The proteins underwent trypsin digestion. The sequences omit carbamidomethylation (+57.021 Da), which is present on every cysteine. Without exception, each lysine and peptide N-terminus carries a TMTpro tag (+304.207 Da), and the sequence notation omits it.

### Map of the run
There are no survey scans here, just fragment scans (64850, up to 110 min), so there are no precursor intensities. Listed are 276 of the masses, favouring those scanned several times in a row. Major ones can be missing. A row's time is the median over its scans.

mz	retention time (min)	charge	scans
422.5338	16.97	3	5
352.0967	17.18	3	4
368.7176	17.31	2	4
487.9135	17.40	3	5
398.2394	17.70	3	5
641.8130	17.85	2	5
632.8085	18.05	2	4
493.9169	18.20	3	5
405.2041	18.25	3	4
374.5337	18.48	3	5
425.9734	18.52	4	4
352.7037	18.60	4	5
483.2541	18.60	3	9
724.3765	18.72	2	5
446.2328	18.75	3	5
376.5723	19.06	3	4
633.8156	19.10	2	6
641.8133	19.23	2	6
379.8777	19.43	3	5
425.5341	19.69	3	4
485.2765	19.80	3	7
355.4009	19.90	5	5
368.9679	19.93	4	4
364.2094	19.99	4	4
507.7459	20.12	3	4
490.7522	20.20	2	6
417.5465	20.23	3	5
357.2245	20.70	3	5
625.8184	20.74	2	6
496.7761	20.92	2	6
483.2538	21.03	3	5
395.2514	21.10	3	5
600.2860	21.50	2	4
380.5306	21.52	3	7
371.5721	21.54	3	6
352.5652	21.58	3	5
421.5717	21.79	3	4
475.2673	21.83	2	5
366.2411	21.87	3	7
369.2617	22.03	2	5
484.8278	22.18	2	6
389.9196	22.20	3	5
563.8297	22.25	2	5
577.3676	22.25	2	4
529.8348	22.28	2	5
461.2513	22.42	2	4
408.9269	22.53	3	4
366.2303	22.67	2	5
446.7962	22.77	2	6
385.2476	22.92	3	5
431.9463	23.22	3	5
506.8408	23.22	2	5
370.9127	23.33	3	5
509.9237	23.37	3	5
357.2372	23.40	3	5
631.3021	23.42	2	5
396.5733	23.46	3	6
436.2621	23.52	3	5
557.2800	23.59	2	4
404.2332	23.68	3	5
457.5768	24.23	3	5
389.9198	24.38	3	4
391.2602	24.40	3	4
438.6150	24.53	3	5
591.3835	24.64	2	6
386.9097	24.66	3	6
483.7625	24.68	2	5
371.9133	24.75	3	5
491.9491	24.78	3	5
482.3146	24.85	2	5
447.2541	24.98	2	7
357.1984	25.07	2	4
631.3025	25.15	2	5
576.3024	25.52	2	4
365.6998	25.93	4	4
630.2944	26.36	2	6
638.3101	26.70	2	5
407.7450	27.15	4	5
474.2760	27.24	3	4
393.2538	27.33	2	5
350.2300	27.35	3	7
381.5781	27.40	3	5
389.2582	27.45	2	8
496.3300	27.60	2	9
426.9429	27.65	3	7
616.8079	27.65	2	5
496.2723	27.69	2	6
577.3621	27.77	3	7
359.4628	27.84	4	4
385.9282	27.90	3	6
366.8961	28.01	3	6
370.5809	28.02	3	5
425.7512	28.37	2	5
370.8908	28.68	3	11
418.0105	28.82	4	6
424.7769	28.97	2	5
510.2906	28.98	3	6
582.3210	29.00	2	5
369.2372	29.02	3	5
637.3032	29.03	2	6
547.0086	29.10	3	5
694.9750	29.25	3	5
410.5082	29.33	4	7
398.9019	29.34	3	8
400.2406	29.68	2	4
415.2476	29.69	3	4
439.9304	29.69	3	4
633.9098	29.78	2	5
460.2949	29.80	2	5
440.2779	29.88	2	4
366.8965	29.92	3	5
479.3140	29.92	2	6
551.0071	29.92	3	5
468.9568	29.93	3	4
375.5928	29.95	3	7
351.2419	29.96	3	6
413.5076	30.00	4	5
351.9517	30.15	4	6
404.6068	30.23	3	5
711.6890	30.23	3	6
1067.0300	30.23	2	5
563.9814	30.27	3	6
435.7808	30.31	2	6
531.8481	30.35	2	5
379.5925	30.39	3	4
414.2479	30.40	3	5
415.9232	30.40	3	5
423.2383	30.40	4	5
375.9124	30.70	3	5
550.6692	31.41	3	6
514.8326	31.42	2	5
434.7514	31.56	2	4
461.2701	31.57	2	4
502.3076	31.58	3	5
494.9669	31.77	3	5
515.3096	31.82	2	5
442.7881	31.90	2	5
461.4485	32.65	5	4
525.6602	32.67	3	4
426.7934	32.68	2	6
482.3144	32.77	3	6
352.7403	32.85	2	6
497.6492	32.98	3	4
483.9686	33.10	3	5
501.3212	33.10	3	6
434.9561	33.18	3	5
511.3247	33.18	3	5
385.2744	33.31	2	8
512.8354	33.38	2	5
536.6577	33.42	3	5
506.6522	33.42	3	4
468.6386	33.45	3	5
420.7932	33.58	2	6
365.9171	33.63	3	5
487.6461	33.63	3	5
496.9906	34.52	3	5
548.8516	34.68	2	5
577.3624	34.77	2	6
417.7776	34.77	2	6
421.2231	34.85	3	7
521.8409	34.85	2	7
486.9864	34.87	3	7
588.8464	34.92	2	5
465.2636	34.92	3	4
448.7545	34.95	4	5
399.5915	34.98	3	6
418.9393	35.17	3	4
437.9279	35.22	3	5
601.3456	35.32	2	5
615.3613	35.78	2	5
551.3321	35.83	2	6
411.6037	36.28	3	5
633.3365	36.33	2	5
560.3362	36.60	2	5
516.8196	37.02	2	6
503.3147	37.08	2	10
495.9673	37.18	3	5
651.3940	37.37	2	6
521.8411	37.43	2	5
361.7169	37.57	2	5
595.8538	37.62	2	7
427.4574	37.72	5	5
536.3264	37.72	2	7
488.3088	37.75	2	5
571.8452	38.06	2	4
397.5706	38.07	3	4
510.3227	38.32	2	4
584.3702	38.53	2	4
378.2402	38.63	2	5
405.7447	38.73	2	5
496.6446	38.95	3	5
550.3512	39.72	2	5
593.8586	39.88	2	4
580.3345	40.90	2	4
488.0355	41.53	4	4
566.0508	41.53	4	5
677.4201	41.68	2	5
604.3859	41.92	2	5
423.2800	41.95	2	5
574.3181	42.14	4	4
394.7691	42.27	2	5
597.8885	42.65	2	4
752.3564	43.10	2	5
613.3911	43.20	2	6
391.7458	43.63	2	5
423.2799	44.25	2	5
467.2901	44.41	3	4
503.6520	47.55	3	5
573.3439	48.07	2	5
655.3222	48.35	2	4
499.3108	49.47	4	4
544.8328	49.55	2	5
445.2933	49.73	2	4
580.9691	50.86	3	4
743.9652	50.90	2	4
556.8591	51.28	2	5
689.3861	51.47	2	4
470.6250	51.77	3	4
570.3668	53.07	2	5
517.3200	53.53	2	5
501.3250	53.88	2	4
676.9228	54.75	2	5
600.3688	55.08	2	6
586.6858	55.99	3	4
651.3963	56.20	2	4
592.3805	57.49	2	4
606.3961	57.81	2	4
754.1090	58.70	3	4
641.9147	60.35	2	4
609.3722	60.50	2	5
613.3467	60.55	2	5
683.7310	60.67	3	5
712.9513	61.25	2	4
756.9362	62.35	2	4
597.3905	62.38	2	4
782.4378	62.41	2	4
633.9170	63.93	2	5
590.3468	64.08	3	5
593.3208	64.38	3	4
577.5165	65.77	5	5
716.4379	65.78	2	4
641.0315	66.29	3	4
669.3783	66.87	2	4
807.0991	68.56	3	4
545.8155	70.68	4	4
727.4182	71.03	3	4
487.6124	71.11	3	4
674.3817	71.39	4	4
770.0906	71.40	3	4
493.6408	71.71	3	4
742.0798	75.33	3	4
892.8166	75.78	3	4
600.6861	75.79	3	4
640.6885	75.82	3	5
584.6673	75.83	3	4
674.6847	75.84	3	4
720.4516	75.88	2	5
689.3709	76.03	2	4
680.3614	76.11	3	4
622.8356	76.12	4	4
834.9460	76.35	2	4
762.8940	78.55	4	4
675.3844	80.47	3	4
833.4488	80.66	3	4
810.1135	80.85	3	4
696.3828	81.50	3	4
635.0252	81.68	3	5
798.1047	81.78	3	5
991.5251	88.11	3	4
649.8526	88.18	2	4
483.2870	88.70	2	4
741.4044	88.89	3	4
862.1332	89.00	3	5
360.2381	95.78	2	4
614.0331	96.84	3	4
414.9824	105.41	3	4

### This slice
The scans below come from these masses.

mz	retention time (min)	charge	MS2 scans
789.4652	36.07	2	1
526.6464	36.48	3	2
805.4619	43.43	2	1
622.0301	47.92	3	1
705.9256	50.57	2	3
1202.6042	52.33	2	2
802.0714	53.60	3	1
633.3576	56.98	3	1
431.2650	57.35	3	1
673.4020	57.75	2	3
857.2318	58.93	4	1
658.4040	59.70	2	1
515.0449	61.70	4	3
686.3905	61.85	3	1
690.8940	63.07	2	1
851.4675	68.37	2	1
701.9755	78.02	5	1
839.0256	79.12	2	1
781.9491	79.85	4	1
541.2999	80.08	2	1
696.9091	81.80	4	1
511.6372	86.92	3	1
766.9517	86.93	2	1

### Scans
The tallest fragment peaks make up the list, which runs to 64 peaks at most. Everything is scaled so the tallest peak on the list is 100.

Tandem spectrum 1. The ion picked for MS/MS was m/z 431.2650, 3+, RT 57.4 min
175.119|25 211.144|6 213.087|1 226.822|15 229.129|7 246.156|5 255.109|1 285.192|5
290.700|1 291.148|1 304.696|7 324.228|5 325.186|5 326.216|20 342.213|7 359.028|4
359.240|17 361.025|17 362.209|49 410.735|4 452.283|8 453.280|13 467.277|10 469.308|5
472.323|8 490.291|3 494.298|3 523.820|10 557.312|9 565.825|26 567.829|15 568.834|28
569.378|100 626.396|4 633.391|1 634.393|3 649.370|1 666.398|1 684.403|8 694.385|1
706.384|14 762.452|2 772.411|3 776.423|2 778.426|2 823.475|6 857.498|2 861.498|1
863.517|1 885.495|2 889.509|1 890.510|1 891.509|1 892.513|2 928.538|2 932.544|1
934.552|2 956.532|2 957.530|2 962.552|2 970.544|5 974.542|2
Possible peptides:
  FRDPILAR	very high, 99%
Interpreted peaks:
ion	m/z
y1	175.12
int PI	211.14
int DP	213.09
y2-NH3	229.13
y2	246.16
y5(2+)	285.19
b2(2+)	304.70
int PIL	324.23
y3-NH3	342.21
y3	359.24
b3(2+)	362.21
b4(2+)	410.74
b1	452.28
b5(2+)	467.28
y4	472.32
b6(2+)	523.82
y5	569.38
y6-H2O	666.40
y6	684.40
b3-NH3	706.38
y7-NH3	823.48

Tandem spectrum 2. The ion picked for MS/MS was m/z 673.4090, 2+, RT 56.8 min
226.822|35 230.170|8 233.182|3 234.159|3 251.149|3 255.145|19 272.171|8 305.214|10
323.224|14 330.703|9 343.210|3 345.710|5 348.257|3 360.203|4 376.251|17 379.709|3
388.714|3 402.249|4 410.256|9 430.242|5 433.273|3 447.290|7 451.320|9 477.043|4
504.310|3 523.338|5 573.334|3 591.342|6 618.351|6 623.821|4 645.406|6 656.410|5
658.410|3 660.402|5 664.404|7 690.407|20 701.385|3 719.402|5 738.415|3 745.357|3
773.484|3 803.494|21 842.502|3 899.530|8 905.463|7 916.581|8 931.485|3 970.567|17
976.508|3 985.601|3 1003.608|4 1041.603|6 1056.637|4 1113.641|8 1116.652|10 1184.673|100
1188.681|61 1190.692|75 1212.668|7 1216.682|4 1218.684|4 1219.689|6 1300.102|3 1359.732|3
Possible peptides:
  AAGSVLISAPR	very high, 99%
Interpreted peaks:
ion	m/z
y2-NH3	255.15
y2	272.17
intact tag	305.21
y3	343.21
a1	348.26
b1	376.25
y4	430.24
b2	447.29
b3	504.31
b4-H2O	573.33
b4	591.34
y6	656.41
precursor-H2O(2+)	664.40
b5	690.41
b6	803.49
y8	842.50
y9	899.53
b7	916.58
y10	970.57
b8-H2O	985.60
b8	1003.61
b9-H2O	1056.64

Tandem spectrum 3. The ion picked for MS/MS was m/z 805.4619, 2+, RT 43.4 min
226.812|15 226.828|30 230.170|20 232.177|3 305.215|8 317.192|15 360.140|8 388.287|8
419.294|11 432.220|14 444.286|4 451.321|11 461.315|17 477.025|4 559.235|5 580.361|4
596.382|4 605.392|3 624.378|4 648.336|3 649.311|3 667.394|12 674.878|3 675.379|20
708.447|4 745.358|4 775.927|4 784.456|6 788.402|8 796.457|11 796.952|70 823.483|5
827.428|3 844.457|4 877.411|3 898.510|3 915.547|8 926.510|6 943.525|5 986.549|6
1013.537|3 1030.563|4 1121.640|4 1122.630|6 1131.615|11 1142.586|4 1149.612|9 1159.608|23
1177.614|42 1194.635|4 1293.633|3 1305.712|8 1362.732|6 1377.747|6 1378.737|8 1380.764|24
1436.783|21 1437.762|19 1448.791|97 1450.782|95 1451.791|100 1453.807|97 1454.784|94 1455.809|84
Possible peptides:
  RYYGVSEK	very high, 99%
Interpreted peaks:
ion	m/z
intact tag	305.22
y1	451.32
b1	461.32
y2	580.36
a2	596.38
b2	624.38
y3	667.39
precursor-H2O(2+)	796.46
precursor-NH3(2+)	796.95
y5	823.48
b4-NH3	827.43
b4	844.46
b5-NH3	926.51
b5	943.53
y6	986.55
b6-NH3	1013.54
b6	1030.56
a7	1131.62
b7-NH3	1142.59
y7	1149.61
b7	1159.61

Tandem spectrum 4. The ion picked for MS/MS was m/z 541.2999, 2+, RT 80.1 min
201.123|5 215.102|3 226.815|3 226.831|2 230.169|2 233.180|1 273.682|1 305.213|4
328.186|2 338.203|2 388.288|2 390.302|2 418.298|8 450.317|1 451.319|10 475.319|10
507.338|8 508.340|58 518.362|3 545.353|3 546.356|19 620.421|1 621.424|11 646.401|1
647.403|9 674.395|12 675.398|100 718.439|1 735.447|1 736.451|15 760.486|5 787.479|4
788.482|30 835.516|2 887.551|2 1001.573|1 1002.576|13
Possible peptides: not identified
Several fragments fit a peptide of similar m/z: LGAEIVDLGK (3+, m/z 541.67): y1 451.32, b2 475.32, y2 508.34, b3 546.36, y3 621.42, b4 675.40, y4 736.45, b5 788.48, y5 835.52, b6 887.55, b7 1002.58

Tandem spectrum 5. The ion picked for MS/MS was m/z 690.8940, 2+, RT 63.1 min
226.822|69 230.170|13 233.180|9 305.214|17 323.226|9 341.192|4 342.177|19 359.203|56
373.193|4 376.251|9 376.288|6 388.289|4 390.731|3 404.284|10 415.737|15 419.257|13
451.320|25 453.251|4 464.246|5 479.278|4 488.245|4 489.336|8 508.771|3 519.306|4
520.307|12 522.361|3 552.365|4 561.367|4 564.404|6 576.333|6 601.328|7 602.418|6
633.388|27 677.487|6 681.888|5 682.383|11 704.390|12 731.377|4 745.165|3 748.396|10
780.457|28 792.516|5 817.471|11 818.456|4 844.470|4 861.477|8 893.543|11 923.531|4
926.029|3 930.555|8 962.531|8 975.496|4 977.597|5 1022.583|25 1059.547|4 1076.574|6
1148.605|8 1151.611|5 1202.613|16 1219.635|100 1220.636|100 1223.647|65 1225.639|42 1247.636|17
Possible peptides:
  NTIFLEPSR	very high, 99%
Interpreted peaks:
ion	m/z
intact tag	305.21
y3-H2O	341.19
y3-NH3	342.18
y3	359.20
b1	419.26
y4	488.25
b2	520.31
y5	601.33
b3	633.39
precursor-H2O(2+)	681.89
precursor-NH3(2+)	682.38
y6-NH3	731.38
y6	748.40
b4	780.46
y7	861.48
b5	893.54
y8	962.53
b6	1022.58
Likely interfering peptide: VNADLIK (2+, m/z 690.94): y1 451.32, y2 564.40, y3 677.49, b4 704.39, y4 792.52, b5 817.47, b6 930.56, y6 977.60

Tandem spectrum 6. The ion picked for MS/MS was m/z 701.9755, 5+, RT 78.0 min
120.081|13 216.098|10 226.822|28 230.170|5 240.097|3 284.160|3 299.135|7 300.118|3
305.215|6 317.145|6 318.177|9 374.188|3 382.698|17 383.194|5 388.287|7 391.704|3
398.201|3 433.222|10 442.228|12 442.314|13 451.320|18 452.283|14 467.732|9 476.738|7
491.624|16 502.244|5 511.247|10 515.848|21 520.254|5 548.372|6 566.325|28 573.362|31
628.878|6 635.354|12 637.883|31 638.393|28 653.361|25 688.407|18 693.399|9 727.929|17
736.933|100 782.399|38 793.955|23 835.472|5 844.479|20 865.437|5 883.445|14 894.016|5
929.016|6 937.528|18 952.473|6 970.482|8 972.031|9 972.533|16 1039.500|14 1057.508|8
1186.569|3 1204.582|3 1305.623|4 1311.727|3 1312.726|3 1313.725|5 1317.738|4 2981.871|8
Possible peptides: not identified

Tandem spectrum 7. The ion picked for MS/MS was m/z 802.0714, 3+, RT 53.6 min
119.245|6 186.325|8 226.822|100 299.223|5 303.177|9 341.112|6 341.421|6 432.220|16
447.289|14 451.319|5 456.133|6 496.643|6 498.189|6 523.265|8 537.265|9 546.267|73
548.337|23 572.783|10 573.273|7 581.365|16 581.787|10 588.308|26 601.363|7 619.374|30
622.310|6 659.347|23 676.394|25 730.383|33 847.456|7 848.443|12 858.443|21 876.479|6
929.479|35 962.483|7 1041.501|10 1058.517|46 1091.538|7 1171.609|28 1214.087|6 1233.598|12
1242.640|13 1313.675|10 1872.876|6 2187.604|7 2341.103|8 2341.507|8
Possible peptides:
  AATAGN[+0.9840]GNEAAIEAQAAGVEQR	moderate, 80%
  AATAGNGN[+0.9840]EAAIEAQAAGVEQR	very low, 15%
Interpreted peaks, taking the likeliest candidate:
ion	m/z
y2	303.18
y3	432.22
b2	447.29
b3	548.34
y5	588.31
b4-H2O	601.36
b4	619.37
y6	659.35
b5	676.39
y7	730.38
b7	848.44
y8	858.44
y9	929.48
b8	962.48
y10-NH3	1041.50
y10	1058.52
b9	1091.54
y11	1171.61
b11	1233.60
y12	1242.64
y13	1313.68

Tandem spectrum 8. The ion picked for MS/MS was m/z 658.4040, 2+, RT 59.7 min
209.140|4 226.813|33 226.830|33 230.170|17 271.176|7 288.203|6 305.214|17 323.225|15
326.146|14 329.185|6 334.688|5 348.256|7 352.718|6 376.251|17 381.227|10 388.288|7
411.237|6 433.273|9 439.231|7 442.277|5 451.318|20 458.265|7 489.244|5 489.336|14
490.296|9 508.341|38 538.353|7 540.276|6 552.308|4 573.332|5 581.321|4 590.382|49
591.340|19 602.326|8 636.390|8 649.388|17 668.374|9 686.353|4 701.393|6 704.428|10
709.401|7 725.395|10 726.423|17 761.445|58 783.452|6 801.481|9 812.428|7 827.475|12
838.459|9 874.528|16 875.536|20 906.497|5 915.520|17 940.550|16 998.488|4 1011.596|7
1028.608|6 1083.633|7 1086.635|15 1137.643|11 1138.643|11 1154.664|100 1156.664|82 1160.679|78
Possible peptides:
  AITPNNIIR	very high, 99%
Interpreted peaks:
ion	m/z
y2-NH3	271.18
y2	288.20
intact tag	305.21
int PNN	326.15
a1	348.26
b1	376.25
int PNNI	439.23
b2	489.34
b3	590.38
y6-NH3	709.40
y6	726.42
b5	801.48
y7	827.48
b6	915.52
y8	940.55
b7	1028.61
Likely interfering peptide: GQTLGLVGESGCGK (3+, m/z 657.70): y1 451.32, b2 490.30, y2 508.34, b3 591.34, y3 668.37, b4 704.43, y4 725.40, b5 761.45, y5 812.43, b6 874.53, y7 998.49

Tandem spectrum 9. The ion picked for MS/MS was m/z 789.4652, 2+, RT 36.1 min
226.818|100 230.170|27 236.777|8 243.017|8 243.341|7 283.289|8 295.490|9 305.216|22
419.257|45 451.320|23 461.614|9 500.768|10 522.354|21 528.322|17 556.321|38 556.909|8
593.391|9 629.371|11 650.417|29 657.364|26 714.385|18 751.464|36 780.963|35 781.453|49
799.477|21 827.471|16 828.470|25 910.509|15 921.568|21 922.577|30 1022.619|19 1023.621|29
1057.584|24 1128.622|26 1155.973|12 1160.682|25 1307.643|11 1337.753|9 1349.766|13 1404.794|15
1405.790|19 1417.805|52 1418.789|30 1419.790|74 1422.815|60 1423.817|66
Possible peptides:
  NHTGITGAAK	very high, 99%
Interpreted peaks:
ion	m/z
intact tag	305.22
b1	419.26
y1	451.32
y2	522.35
a2	528.32
b2	556.32
y3	593.39
a3	629.37
y4	650.42
b3	657.36
b4	714.39
y5	751.46
a5	799.48
b5	827.47
b6-H2O	910.51
y7	921.57
y8	1022.62

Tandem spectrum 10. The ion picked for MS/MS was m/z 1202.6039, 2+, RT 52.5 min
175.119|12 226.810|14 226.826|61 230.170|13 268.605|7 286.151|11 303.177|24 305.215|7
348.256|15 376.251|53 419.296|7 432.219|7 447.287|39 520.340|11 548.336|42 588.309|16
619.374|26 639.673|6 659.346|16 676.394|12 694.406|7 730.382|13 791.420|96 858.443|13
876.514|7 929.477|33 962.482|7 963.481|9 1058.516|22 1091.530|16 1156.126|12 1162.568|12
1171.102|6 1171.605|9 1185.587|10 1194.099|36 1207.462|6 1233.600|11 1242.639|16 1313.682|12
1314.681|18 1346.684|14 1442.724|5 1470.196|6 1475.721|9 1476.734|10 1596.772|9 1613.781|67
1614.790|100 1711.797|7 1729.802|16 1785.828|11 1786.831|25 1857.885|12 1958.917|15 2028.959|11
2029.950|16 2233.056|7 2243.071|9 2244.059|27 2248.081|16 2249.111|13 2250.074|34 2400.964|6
Possible peptides:
  AATAGN[+0.9840]GNEAAIEAQAAGVEQR	very high, 99%
Interpreted peaks:
ion	m/z
y1	175.12
y2-NH3	286.15
y2	303.18
intact tag	305.22
a1	348.26
b1	376.25
a2	419.30
y3	432.22
b2	447.29
a3	520.34
b3	548.34
y5	588.31
b4	619.37
y6	659.35
b5	676.39
y7	730.38
b6	791.42
y8	858.44
y9	929.48
b8	962.48
y10	1058.52
b9	1091.53
b10	1162.57
y11	1171.61
precursor-NH3(2+)	1194.10
b11	1233.60
y12	1242.64
y13	1313.68
y13 isotope	1314.68
b12	1346.68
y14	1442.72
b13	1475.72
b13 isotope	1476.73
y16-NH3	1596.77
y16	1613.78
y16 isotope	1614.79
y17-NH3	1711.80
y18	1785.83
y21	2028.96
y21 isotope	2029.95

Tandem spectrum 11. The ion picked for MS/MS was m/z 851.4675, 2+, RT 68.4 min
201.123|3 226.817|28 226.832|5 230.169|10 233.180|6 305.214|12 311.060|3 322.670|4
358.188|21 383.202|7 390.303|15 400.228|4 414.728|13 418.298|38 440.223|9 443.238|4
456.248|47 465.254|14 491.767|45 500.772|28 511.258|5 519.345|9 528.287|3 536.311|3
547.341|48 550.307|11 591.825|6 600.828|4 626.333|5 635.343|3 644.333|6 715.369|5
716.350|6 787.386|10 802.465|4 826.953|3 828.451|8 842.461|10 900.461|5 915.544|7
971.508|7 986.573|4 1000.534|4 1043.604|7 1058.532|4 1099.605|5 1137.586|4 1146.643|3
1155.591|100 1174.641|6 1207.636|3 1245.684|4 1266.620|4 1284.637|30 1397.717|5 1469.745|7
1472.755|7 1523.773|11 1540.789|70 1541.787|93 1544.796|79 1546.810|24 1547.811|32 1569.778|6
Possible peptides:
  LEPSALAGMAGPQR	very high, 99%
Interpreted peaks:
ion	m/z
intact tag	305.21
y3-NH3	383.20
a1	390.30
y3	400.23
b1	418.30
y4-NH3	440.22
y5-NH3	511.26
a2	519.35
y5	528.29
b2	547.34
y7	716.35
y8	787.39
b5	802.47
precursor-H2O(2+)	842.46
y9	900.46
b6	915.54
y10	971.51
b7	986.57
b8	1043.60
y11	1058.53
y12-H2O	1137.59
a9	1146.64
y12	1155.59
b9	1174.64
b10	1245.68
y13-H2O	1266.62
y13	1284.64

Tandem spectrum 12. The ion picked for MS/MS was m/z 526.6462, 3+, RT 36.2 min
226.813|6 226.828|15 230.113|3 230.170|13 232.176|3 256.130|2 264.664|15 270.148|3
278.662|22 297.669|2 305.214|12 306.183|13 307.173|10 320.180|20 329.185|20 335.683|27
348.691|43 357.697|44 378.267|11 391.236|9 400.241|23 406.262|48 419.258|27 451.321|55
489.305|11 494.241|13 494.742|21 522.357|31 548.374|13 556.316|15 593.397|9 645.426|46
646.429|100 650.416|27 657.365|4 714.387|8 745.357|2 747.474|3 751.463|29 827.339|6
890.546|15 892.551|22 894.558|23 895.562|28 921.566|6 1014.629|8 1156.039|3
The same neutral mass as scan 9, at another charge and at about the same time. Recurring here: scan 9's b3, b4, y1, y2, y3, y4, y5 and y7.
Possible peptides:
  NHTGITGAAK	very high, 99%
Interpreted peaks:
ion	m/z
int TGA	230.11
b2-NH3(2+)	270.15
b2(2+)	278.66
intact tag	305.21
b3-H2O(2+)	320.18
b3(2+)	329.19
b4-H2O(2+)	348.69
b4(2+)	357.70
b1	419.26
y1	451.32
y2	522.36
b2	556.32
y3	593.40
y4	650.42
b3	657.37
b4	714.39
y5	751.46
y7	921.57

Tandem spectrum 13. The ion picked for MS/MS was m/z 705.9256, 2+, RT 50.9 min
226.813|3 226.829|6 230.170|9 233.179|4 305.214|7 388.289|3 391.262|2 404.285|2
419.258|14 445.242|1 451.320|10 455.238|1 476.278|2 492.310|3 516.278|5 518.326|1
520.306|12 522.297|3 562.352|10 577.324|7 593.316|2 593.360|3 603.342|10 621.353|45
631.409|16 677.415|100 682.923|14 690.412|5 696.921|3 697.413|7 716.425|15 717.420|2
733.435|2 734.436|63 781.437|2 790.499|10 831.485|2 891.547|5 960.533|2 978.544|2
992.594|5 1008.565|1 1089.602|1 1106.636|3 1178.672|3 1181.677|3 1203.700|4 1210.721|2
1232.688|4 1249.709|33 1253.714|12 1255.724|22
Possible peptides:
  NTTIPT[+27.9949]K	high, 90%
Interpreted peaks:
ion	m/z
intact tag	305.21
a1	391.26
b1	419.26
y1	451.32
a2	492.31
b2	520.31
y2-H2O	562.35
a3	593.36
b3-H2O	603.34
b3	621.35
y3	677.42
precursor-H2O(2+)	696.92
precursor-NH3(2+)	697.41
b4-H2O	716.43
b4	734.44
y4	790.50
b5	831.49
y5	891.55
b6	960.53
y6	992.59

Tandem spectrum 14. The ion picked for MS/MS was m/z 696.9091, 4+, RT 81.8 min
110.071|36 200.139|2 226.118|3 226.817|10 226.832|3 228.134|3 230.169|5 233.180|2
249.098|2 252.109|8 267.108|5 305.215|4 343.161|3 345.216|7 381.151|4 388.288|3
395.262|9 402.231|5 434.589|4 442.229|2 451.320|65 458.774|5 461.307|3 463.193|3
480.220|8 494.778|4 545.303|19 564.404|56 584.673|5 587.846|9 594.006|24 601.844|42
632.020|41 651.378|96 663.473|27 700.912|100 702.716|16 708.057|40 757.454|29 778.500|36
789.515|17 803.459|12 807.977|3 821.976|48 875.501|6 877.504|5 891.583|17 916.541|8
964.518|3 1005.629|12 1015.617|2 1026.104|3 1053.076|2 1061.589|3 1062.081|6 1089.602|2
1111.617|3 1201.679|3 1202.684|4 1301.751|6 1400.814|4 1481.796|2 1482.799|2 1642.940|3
Possible peptides:
  LRDQGNTIVVIEHNLDVIK	very high, 99%
Interpreted peaks:
ion	m/z
immonium H	110.07
int NL-CO	200.14
int NL	228.13
int EH-H2O	249.10
int HN	252.11
int EH	267.11
intact tag	305.22
int NLD	343.16
b3(2+)	345.22
int EHN	381.15
int NLDV	442.23
y1	451.32
int HNLD	480.22
b6(2+)	494.78
b7(2+)	545.30
y2	564.40
b13(3+)	594.01
b8(2+)	601.84
b14(3+)	632.02
b9(2+)	651.38
y3	663.47
b10(2+)	700.91
b16(3+)	708.06
b11(2+)	757.45
y4	778.50
b12(2+)	821.98
y5	891.58
y6	1005.63
b16-NH3(2+)	1053.08
b16(2+)	1061.59
b7	1089.60
b8	1202.68
b9	1301.75
b10	1400.81
b12	1642.94

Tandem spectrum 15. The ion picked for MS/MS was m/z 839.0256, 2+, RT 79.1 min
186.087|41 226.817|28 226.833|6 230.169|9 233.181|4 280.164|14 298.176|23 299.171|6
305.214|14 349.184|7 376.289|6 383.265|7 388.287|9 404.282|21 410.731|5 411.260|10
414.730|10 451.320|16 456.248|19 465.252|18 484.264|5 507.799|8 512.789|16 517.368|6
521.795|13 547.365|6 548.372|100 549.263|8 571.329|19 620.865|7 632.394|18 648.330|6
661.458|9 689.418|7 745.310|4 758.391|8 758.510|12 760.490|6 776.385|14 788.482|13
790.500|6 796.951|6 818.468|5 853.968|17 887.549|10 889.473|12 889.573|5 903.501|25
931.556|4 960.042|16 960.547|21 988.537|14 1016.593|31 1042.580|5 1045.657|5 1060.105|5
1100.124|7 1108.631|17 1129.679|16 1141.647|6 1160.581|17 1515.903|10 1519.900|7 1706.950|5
Possible peptides:
  VELQIELPK	very high, 98%
Interpreted peaks:
ion	m/z
intact tag	305.21
a1	376.29
b1	404.28
y1	451.32
y2	548.37
y3	661.46
y4	790.50
b5	887.55
b6	1016.59
b7	1129.68

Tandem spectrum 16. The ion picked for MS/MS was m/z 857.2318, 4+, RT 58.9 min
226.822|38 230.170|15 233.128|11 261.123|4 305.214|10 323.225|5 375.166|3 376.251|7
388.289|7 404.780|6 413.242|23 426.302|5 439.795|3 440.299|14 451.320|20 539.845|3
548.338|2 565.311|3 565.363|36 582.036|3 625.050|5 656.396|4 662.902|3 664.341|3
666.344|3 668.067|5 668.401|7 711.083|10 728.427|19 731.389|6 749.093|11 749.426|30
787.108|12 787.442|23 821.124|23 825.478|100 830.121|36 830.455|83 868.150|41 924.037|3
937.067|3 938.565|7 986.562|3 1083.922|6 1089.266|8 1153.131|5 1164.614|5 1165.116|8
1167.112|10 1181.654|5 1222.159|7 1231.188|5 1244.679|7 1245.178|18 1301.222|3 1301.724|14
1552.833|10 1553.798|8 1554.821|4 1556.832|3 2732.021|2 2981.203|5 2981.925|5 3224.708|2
Possible peptides:
  AKAPTSFKEEQDNELPYNK	very high, 99%
Interpreted peaks:
ion	m/z
int PY-CO	233.13
int PY	261.12
intact tag	305.21
int PYN	375.17
b1	376.25
b2(2+)	404.78
y4(2+)	413.24
b3(2+)	440.30
y1	451.32
y2-NH3	548.34
y2	565.36
b8(3+)	582.04
b9(3+)	625.05
b7(2+)	656.40
b10(3+)	668.07
b10(3+) isotope	668.40
y3	728.43
b12(3+)	749.09
b13(3+)	787.11
b13(3+) isotope	787.44
y4	825.48
b14(3+)	830.12
b14(3+) isotope	830.46
b9(2+)	937.07
y5	938.57
y7-NH3	1164.61
y7	1181.65
b14(2+)	1244.68
b14(2+) isotope	1245.18
b15(2+)	1301.22

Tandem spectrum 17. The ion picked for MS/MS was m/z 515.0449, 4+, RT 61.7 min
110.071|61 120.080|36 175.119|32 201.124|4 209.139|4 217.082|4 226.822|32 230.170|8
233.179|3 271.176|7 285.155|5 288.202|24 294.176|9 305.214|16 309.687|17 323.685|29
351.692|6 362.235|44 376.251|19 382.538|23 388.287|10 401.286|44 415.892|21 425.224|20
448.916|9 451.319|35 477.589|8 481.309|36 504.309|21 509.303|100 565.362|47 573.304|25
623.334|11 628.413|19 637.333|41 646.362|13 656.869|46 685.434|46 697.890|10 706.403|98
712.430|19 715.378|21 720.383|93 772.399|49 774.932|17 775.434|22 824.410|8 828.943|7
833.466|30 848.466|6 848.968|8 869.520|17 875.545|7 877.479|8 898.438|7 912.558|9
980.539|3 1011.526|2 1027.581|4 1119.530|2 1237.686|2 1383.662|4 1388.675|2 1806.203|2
Possible peptides:
  GFHVERDQVGNILIR	very high, 99%
Interpreted peaks:
ion	m/z
immonium H	110.07
immonium F	120.08
y1	175.12
y2-NH3	271.18
int QVG	285.16
y2	288.20
intact tag	305.21
b3(2+)	323.69
b1	362.24
b7(3+)	382.54
y3	401.29
b8(3+)	425.22
a2	481.31
b2	509.30
b7(2+)	573.30
y5	628.41
b8(2+)	637.33
b3	646.36
y11(2+)	656.87
y6	685.43
y12-NH3(2+)	697.89
y12(2+)	706.40
b10(2+)	715.38
b11(2+)	772.40
y13(2+)	774.93
y13(2+) isotope	775.43
b12(2+)	828.94
y14(2+)	848.47
y14(2+) isotope	848.97
y8	912.56
y9	1027.58
Likely interfering peptide: AQTDLFNK (3+, m/z 515.64): y1 451.32, b2 504.31, y2 565.36, y3 712.43, b4 720.38, b5 833.47, b6 980.54

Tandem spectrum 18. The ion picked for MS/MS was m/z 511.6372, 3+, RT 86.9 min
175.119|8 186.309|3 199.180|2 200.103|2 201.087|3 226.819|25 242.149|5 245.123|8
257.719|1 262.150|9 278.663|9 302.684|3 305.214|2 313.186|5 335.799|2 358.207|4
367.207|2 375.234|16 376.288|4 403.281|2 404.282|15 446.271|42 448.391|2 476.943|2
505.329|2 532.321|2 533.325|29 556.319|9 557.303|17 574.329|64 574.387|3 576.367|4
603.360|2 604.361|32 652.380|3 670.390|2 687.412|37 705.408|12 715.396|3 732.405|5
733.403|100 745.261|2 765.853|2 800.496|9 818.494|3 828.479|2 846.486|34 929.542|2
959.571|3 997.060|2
Possible peptides:
  VEAELLQALSR	very high, 99%
Interpreted peaks:
ion	m/z
y1	175.12
int QA	200.10
int EA	201.09
int LQ	242.15
y2-NH3	245.12
y2	262.15
y5-H2O(2+)	278.66
intact tag	305.21
int LQA	313.19
y3-NH3	358.21
y3	375.23
a1	376.29
b1	404.28
y4	446.27
a2	505.33
b2	533.33
y5-H2O	556.32
y5-NH3	557.30
y5	574.33
a3	576.37
b3	604.36
y6-NH3	670.39
y6	687.41
a4	705.41
b4-H2O	715.40
b4	733.40
y7	800.50
a5	818.49
b5-H2O	828.48
b5	846.49
y8	929.54
b6	959.57

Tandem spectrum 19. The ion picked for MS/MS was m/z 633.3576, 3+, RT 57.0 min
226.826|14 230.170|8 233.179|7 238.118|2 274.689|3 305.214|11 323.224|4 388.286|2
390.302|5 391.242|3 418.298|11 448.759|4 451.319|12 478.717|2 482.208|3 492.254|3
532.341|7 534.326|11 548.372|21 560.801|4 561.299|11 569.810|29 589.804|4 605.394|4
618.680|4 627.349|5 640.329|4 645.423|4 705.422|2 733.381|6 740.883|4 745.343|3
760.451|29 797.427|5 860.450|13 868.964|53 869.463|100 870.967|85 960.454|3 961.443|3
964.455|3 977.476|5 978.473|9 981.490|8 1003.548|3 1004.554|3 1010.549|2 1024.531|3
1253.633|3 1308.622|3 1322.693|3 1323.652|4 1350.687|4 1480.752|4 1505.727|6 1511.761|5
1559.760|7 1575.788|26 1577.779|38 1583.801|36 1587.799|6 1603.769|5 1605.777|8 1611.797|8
Possible peptides:
  LRDFSSQPDPK	high, 95%
Interpreted peaks:
ion	m/z
y2(2+)	274.69
intact tag	305.21
a1	390.30
b1	418.30
y1	451.32
y2	548.37
b7-H2O(2+)	560.80
b7-NH3(2+)	561.30
b7(2+)	569.81
precursor-H2O(3+)	627.35
y10(2+)	740.88
y4	760.45
b6	1010.55
a9	1322.69
b9	1350.69
y10	1480.75

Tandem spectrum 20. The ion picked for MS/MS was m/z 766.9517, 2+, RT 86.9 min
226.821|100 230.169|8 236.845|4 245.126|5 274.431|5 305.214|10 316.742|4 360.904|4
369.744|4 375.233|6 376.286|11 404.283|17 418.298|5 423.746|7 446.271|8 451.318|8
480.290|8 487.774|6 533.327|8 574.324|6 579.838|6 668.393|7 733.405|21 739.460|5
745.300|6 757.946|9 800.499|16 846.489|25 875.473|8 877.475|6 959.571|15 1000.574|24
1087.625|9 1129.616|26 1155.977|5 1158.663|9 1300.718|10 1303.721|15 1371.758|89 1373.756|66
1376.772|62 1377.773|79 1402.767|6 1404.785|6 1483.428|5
Same neutral mass as scan 18, in a different charge state and at about the same time. Recurring here: scan 18's b2, b4, b5, b6, y3, y4, y5 and y7.
Possible peptides:
  VEAELLQALSR	very high, 99%
Interpreted peaks:
ion	m/z
y2-NH3	245.13
intact tag	305.21
y3	375.23
a1	376.29
b1	404.28
y4	446.27
b2	533.33
y5	574.32
b4	733.41
precursor-H2O(2+)	757.95
y7	800.50
b5	846.49
b6	959.57
y9	1000.57
b7	1087.63
y10	1129.62
b8	1158.66

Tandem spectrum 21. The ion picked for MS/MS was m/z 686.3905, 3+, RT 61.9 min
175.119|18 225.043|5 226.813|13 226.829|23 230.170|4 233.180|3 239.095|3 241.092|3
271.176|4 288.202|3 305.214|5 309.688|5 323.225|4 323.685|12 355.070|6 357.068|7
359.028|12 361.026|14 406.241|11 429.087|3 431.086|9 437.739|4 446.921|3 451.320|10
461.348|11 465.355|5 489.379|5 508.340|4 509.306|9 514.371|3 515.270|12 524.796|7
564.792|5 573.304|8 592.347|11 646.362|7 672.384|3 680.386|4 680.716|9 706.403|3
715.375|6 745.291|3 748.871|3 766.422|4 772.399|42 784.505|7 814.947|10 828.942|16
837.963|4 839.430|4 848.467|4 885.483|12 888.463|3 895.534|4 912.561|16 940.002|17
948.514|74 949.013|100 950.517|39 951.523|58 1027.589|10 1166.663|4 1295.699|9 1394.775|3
The same neutral mass as scan 17, in a different charge state and at about the same time. Recurring here: that scan's b11(2+), b12(2+), y1, y2, y8, y9, y12(2+) and y14(2+).
Possible peptides:
  GFHVERDQVGNILIR	very high, 99%
Interpreted peaks:
ion	m/z
y1	175.12
y2-NH3	271.18
y2	288.20
intact tag	305.21
b3(2+)	323.69
b5(2+)	437.74
b2	509.31
y4	514.37
b7-NH3(2+)	564.79
b7(2+)	573.30
y10(2+)	592.35
b3	646.36
precursor-H2O(3+)	680.39
precursor-NH3(3+)	680.72
y12(2+)	706.40
b10(2+)	715.38
y13-NH3(2+)	766.42
b11(2+)	772.40
y7	784.51
b12(2+)	828.94
y14(2+)	848.47
b13(2+)	885.48
y8-NH3	895.53
y8	912.56
y9	1027.59
y10-NH3	1166.66
y11-NH3	1295.70
y12-NH3	1394.78

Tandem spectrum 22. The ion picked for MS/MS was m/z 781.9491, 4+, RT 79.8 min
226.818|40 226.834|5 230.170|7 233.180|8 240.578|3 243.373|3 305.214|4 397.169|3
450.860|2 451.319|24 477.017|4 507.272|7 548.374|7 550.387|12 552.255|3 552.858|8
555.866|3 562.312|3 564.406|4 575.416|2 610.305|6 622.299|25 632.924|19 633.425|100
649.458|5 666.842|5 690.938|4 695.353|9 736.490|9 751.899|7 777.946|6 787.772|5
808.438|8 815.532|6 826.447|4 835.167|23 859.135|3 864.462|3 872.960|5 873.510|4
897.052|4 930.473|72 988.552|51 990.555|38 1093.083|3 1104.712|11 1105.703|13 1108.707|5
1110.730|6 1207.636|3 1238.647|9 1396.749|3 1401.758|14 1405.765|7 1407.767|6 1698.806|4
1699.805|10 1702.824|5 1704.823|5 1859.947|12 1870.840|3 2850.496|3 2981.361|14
Possible peptides:
  SDDNRNNVIGLLEDPKSVVK	very high, 99%
Interpreted peaks:
ion	m/z
intact tag	305.21
y1	451.32
b2	507.27
y2	550.39
b7-NH3(2+)	552.26
b8(2+)	610.31
b3	622.30
y6(2+)	633.43
y3	649.46
b9(2+)	666.84
y7(2+)	690.94
b10(2+)	695.35
y4	736.49
b11(2+)	751.90
b12(2+)	808.44
int PKSVV	815.53
y17(3+)	835.17
b18(3+)	859.14
b13(2+)	872.96
y18(3+)	873.51
y11(2+)	897.05
b14(2+)	930.47
b14	1859.95

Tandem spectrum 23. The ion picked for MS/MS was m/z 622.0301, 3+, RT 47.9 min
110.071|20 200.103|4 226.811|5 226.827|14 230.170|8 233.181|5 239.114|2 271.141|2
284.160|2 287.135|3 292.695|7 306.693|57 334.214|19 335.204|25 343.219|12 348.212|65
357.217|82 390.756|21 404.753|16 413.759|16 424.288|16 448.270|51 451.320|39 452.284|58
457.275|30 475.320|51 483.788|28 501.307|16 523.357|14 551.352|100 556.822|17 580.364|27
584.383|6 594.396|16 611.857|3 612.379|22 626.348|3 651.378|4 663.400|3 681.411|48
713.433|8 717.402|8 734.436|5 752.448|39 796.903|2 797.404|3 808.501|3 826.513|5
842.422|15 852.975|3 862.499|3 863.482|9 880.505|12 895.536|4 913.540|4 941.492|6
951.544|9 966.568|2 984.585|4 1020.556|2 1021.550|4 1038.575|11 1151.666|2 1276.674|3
Possible peptides:
  GIHTLSAQATEK	very high, 99%
Interpreted peaks:
ion	m/z
immonium H	110.07
int AQ	200.10
int HT	239.11
int AQA	271.14
int SAQ	287.14
b3(2+)	306.69
b4-H2O(2+)	348.21
b4(2+)	357.22
b5-H2O(2+)	404.75
b5(2+)	413.76
b6-H2O(2+)	448.27
y1	451.32
b6(2+)	457.28
b2	475.32
b7-H2O(2+)	483.79
b8(2+)	556.82
y2	580.36
a3	584.38
b3	612.38
y3-H2O	663.40
y3	681.41
b4	713.43
y4-H2O	734.44
y4	752.45
b5-H2O	808.50
b5	826.51
y5-H2O	862.50
y5-NH3	863.48
y5	880.51
b6-H2O	895.54
b6	913.54
y6	951.54
b7-H2O	966.57
b7	984.59
y7-H2O	1020.56
y7-NH3	1021.55
y7	1038.58
y8	1151.67

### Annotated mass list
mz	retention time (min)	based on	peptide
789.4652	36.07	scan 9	NHTGITGAAK
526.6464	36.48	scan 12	NHTGITGAAK
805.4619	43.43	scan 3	RYYGVSEK
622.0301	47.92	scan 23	GIHTLSAQATEK
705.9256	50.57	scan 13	NTTIPT[+27.9949]K
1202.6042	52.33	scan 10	AATAGN[+0.9840]GNEAAIEAQAAGVEQR
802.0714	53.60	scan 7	AATAGN[+0.9840]GNEAAIEAQAAGVEQR (site uncertain)
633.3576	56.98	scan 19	LRDFSSQPDPK
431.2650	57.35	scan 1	FRDPILAR
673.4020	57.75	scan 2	AAGSVLISAPR
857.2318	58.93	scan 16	AKAPTSFKEEQDNELPYNK
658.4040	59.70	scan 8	AITPNNIIR
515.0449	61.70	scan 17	GFHVERDQVGNILIR
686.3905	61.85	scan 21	GFHVERDQVGNILIR
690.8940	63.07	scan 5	NTIFLEPSR
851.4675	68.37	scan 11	LEPSALAGMAGPQR
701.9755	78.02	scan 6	unlabelled
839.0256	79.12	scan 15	VELQIELPK
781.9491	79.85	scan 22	SDDNRNNVIGLLEDPKSVVK
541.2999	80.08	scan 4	unlabelled
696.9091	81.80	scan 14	LRDQGNTIVVIEHNLDVIK
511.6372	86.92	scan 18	VEAELLQALSR
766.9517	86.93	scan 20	VEAELLQALSR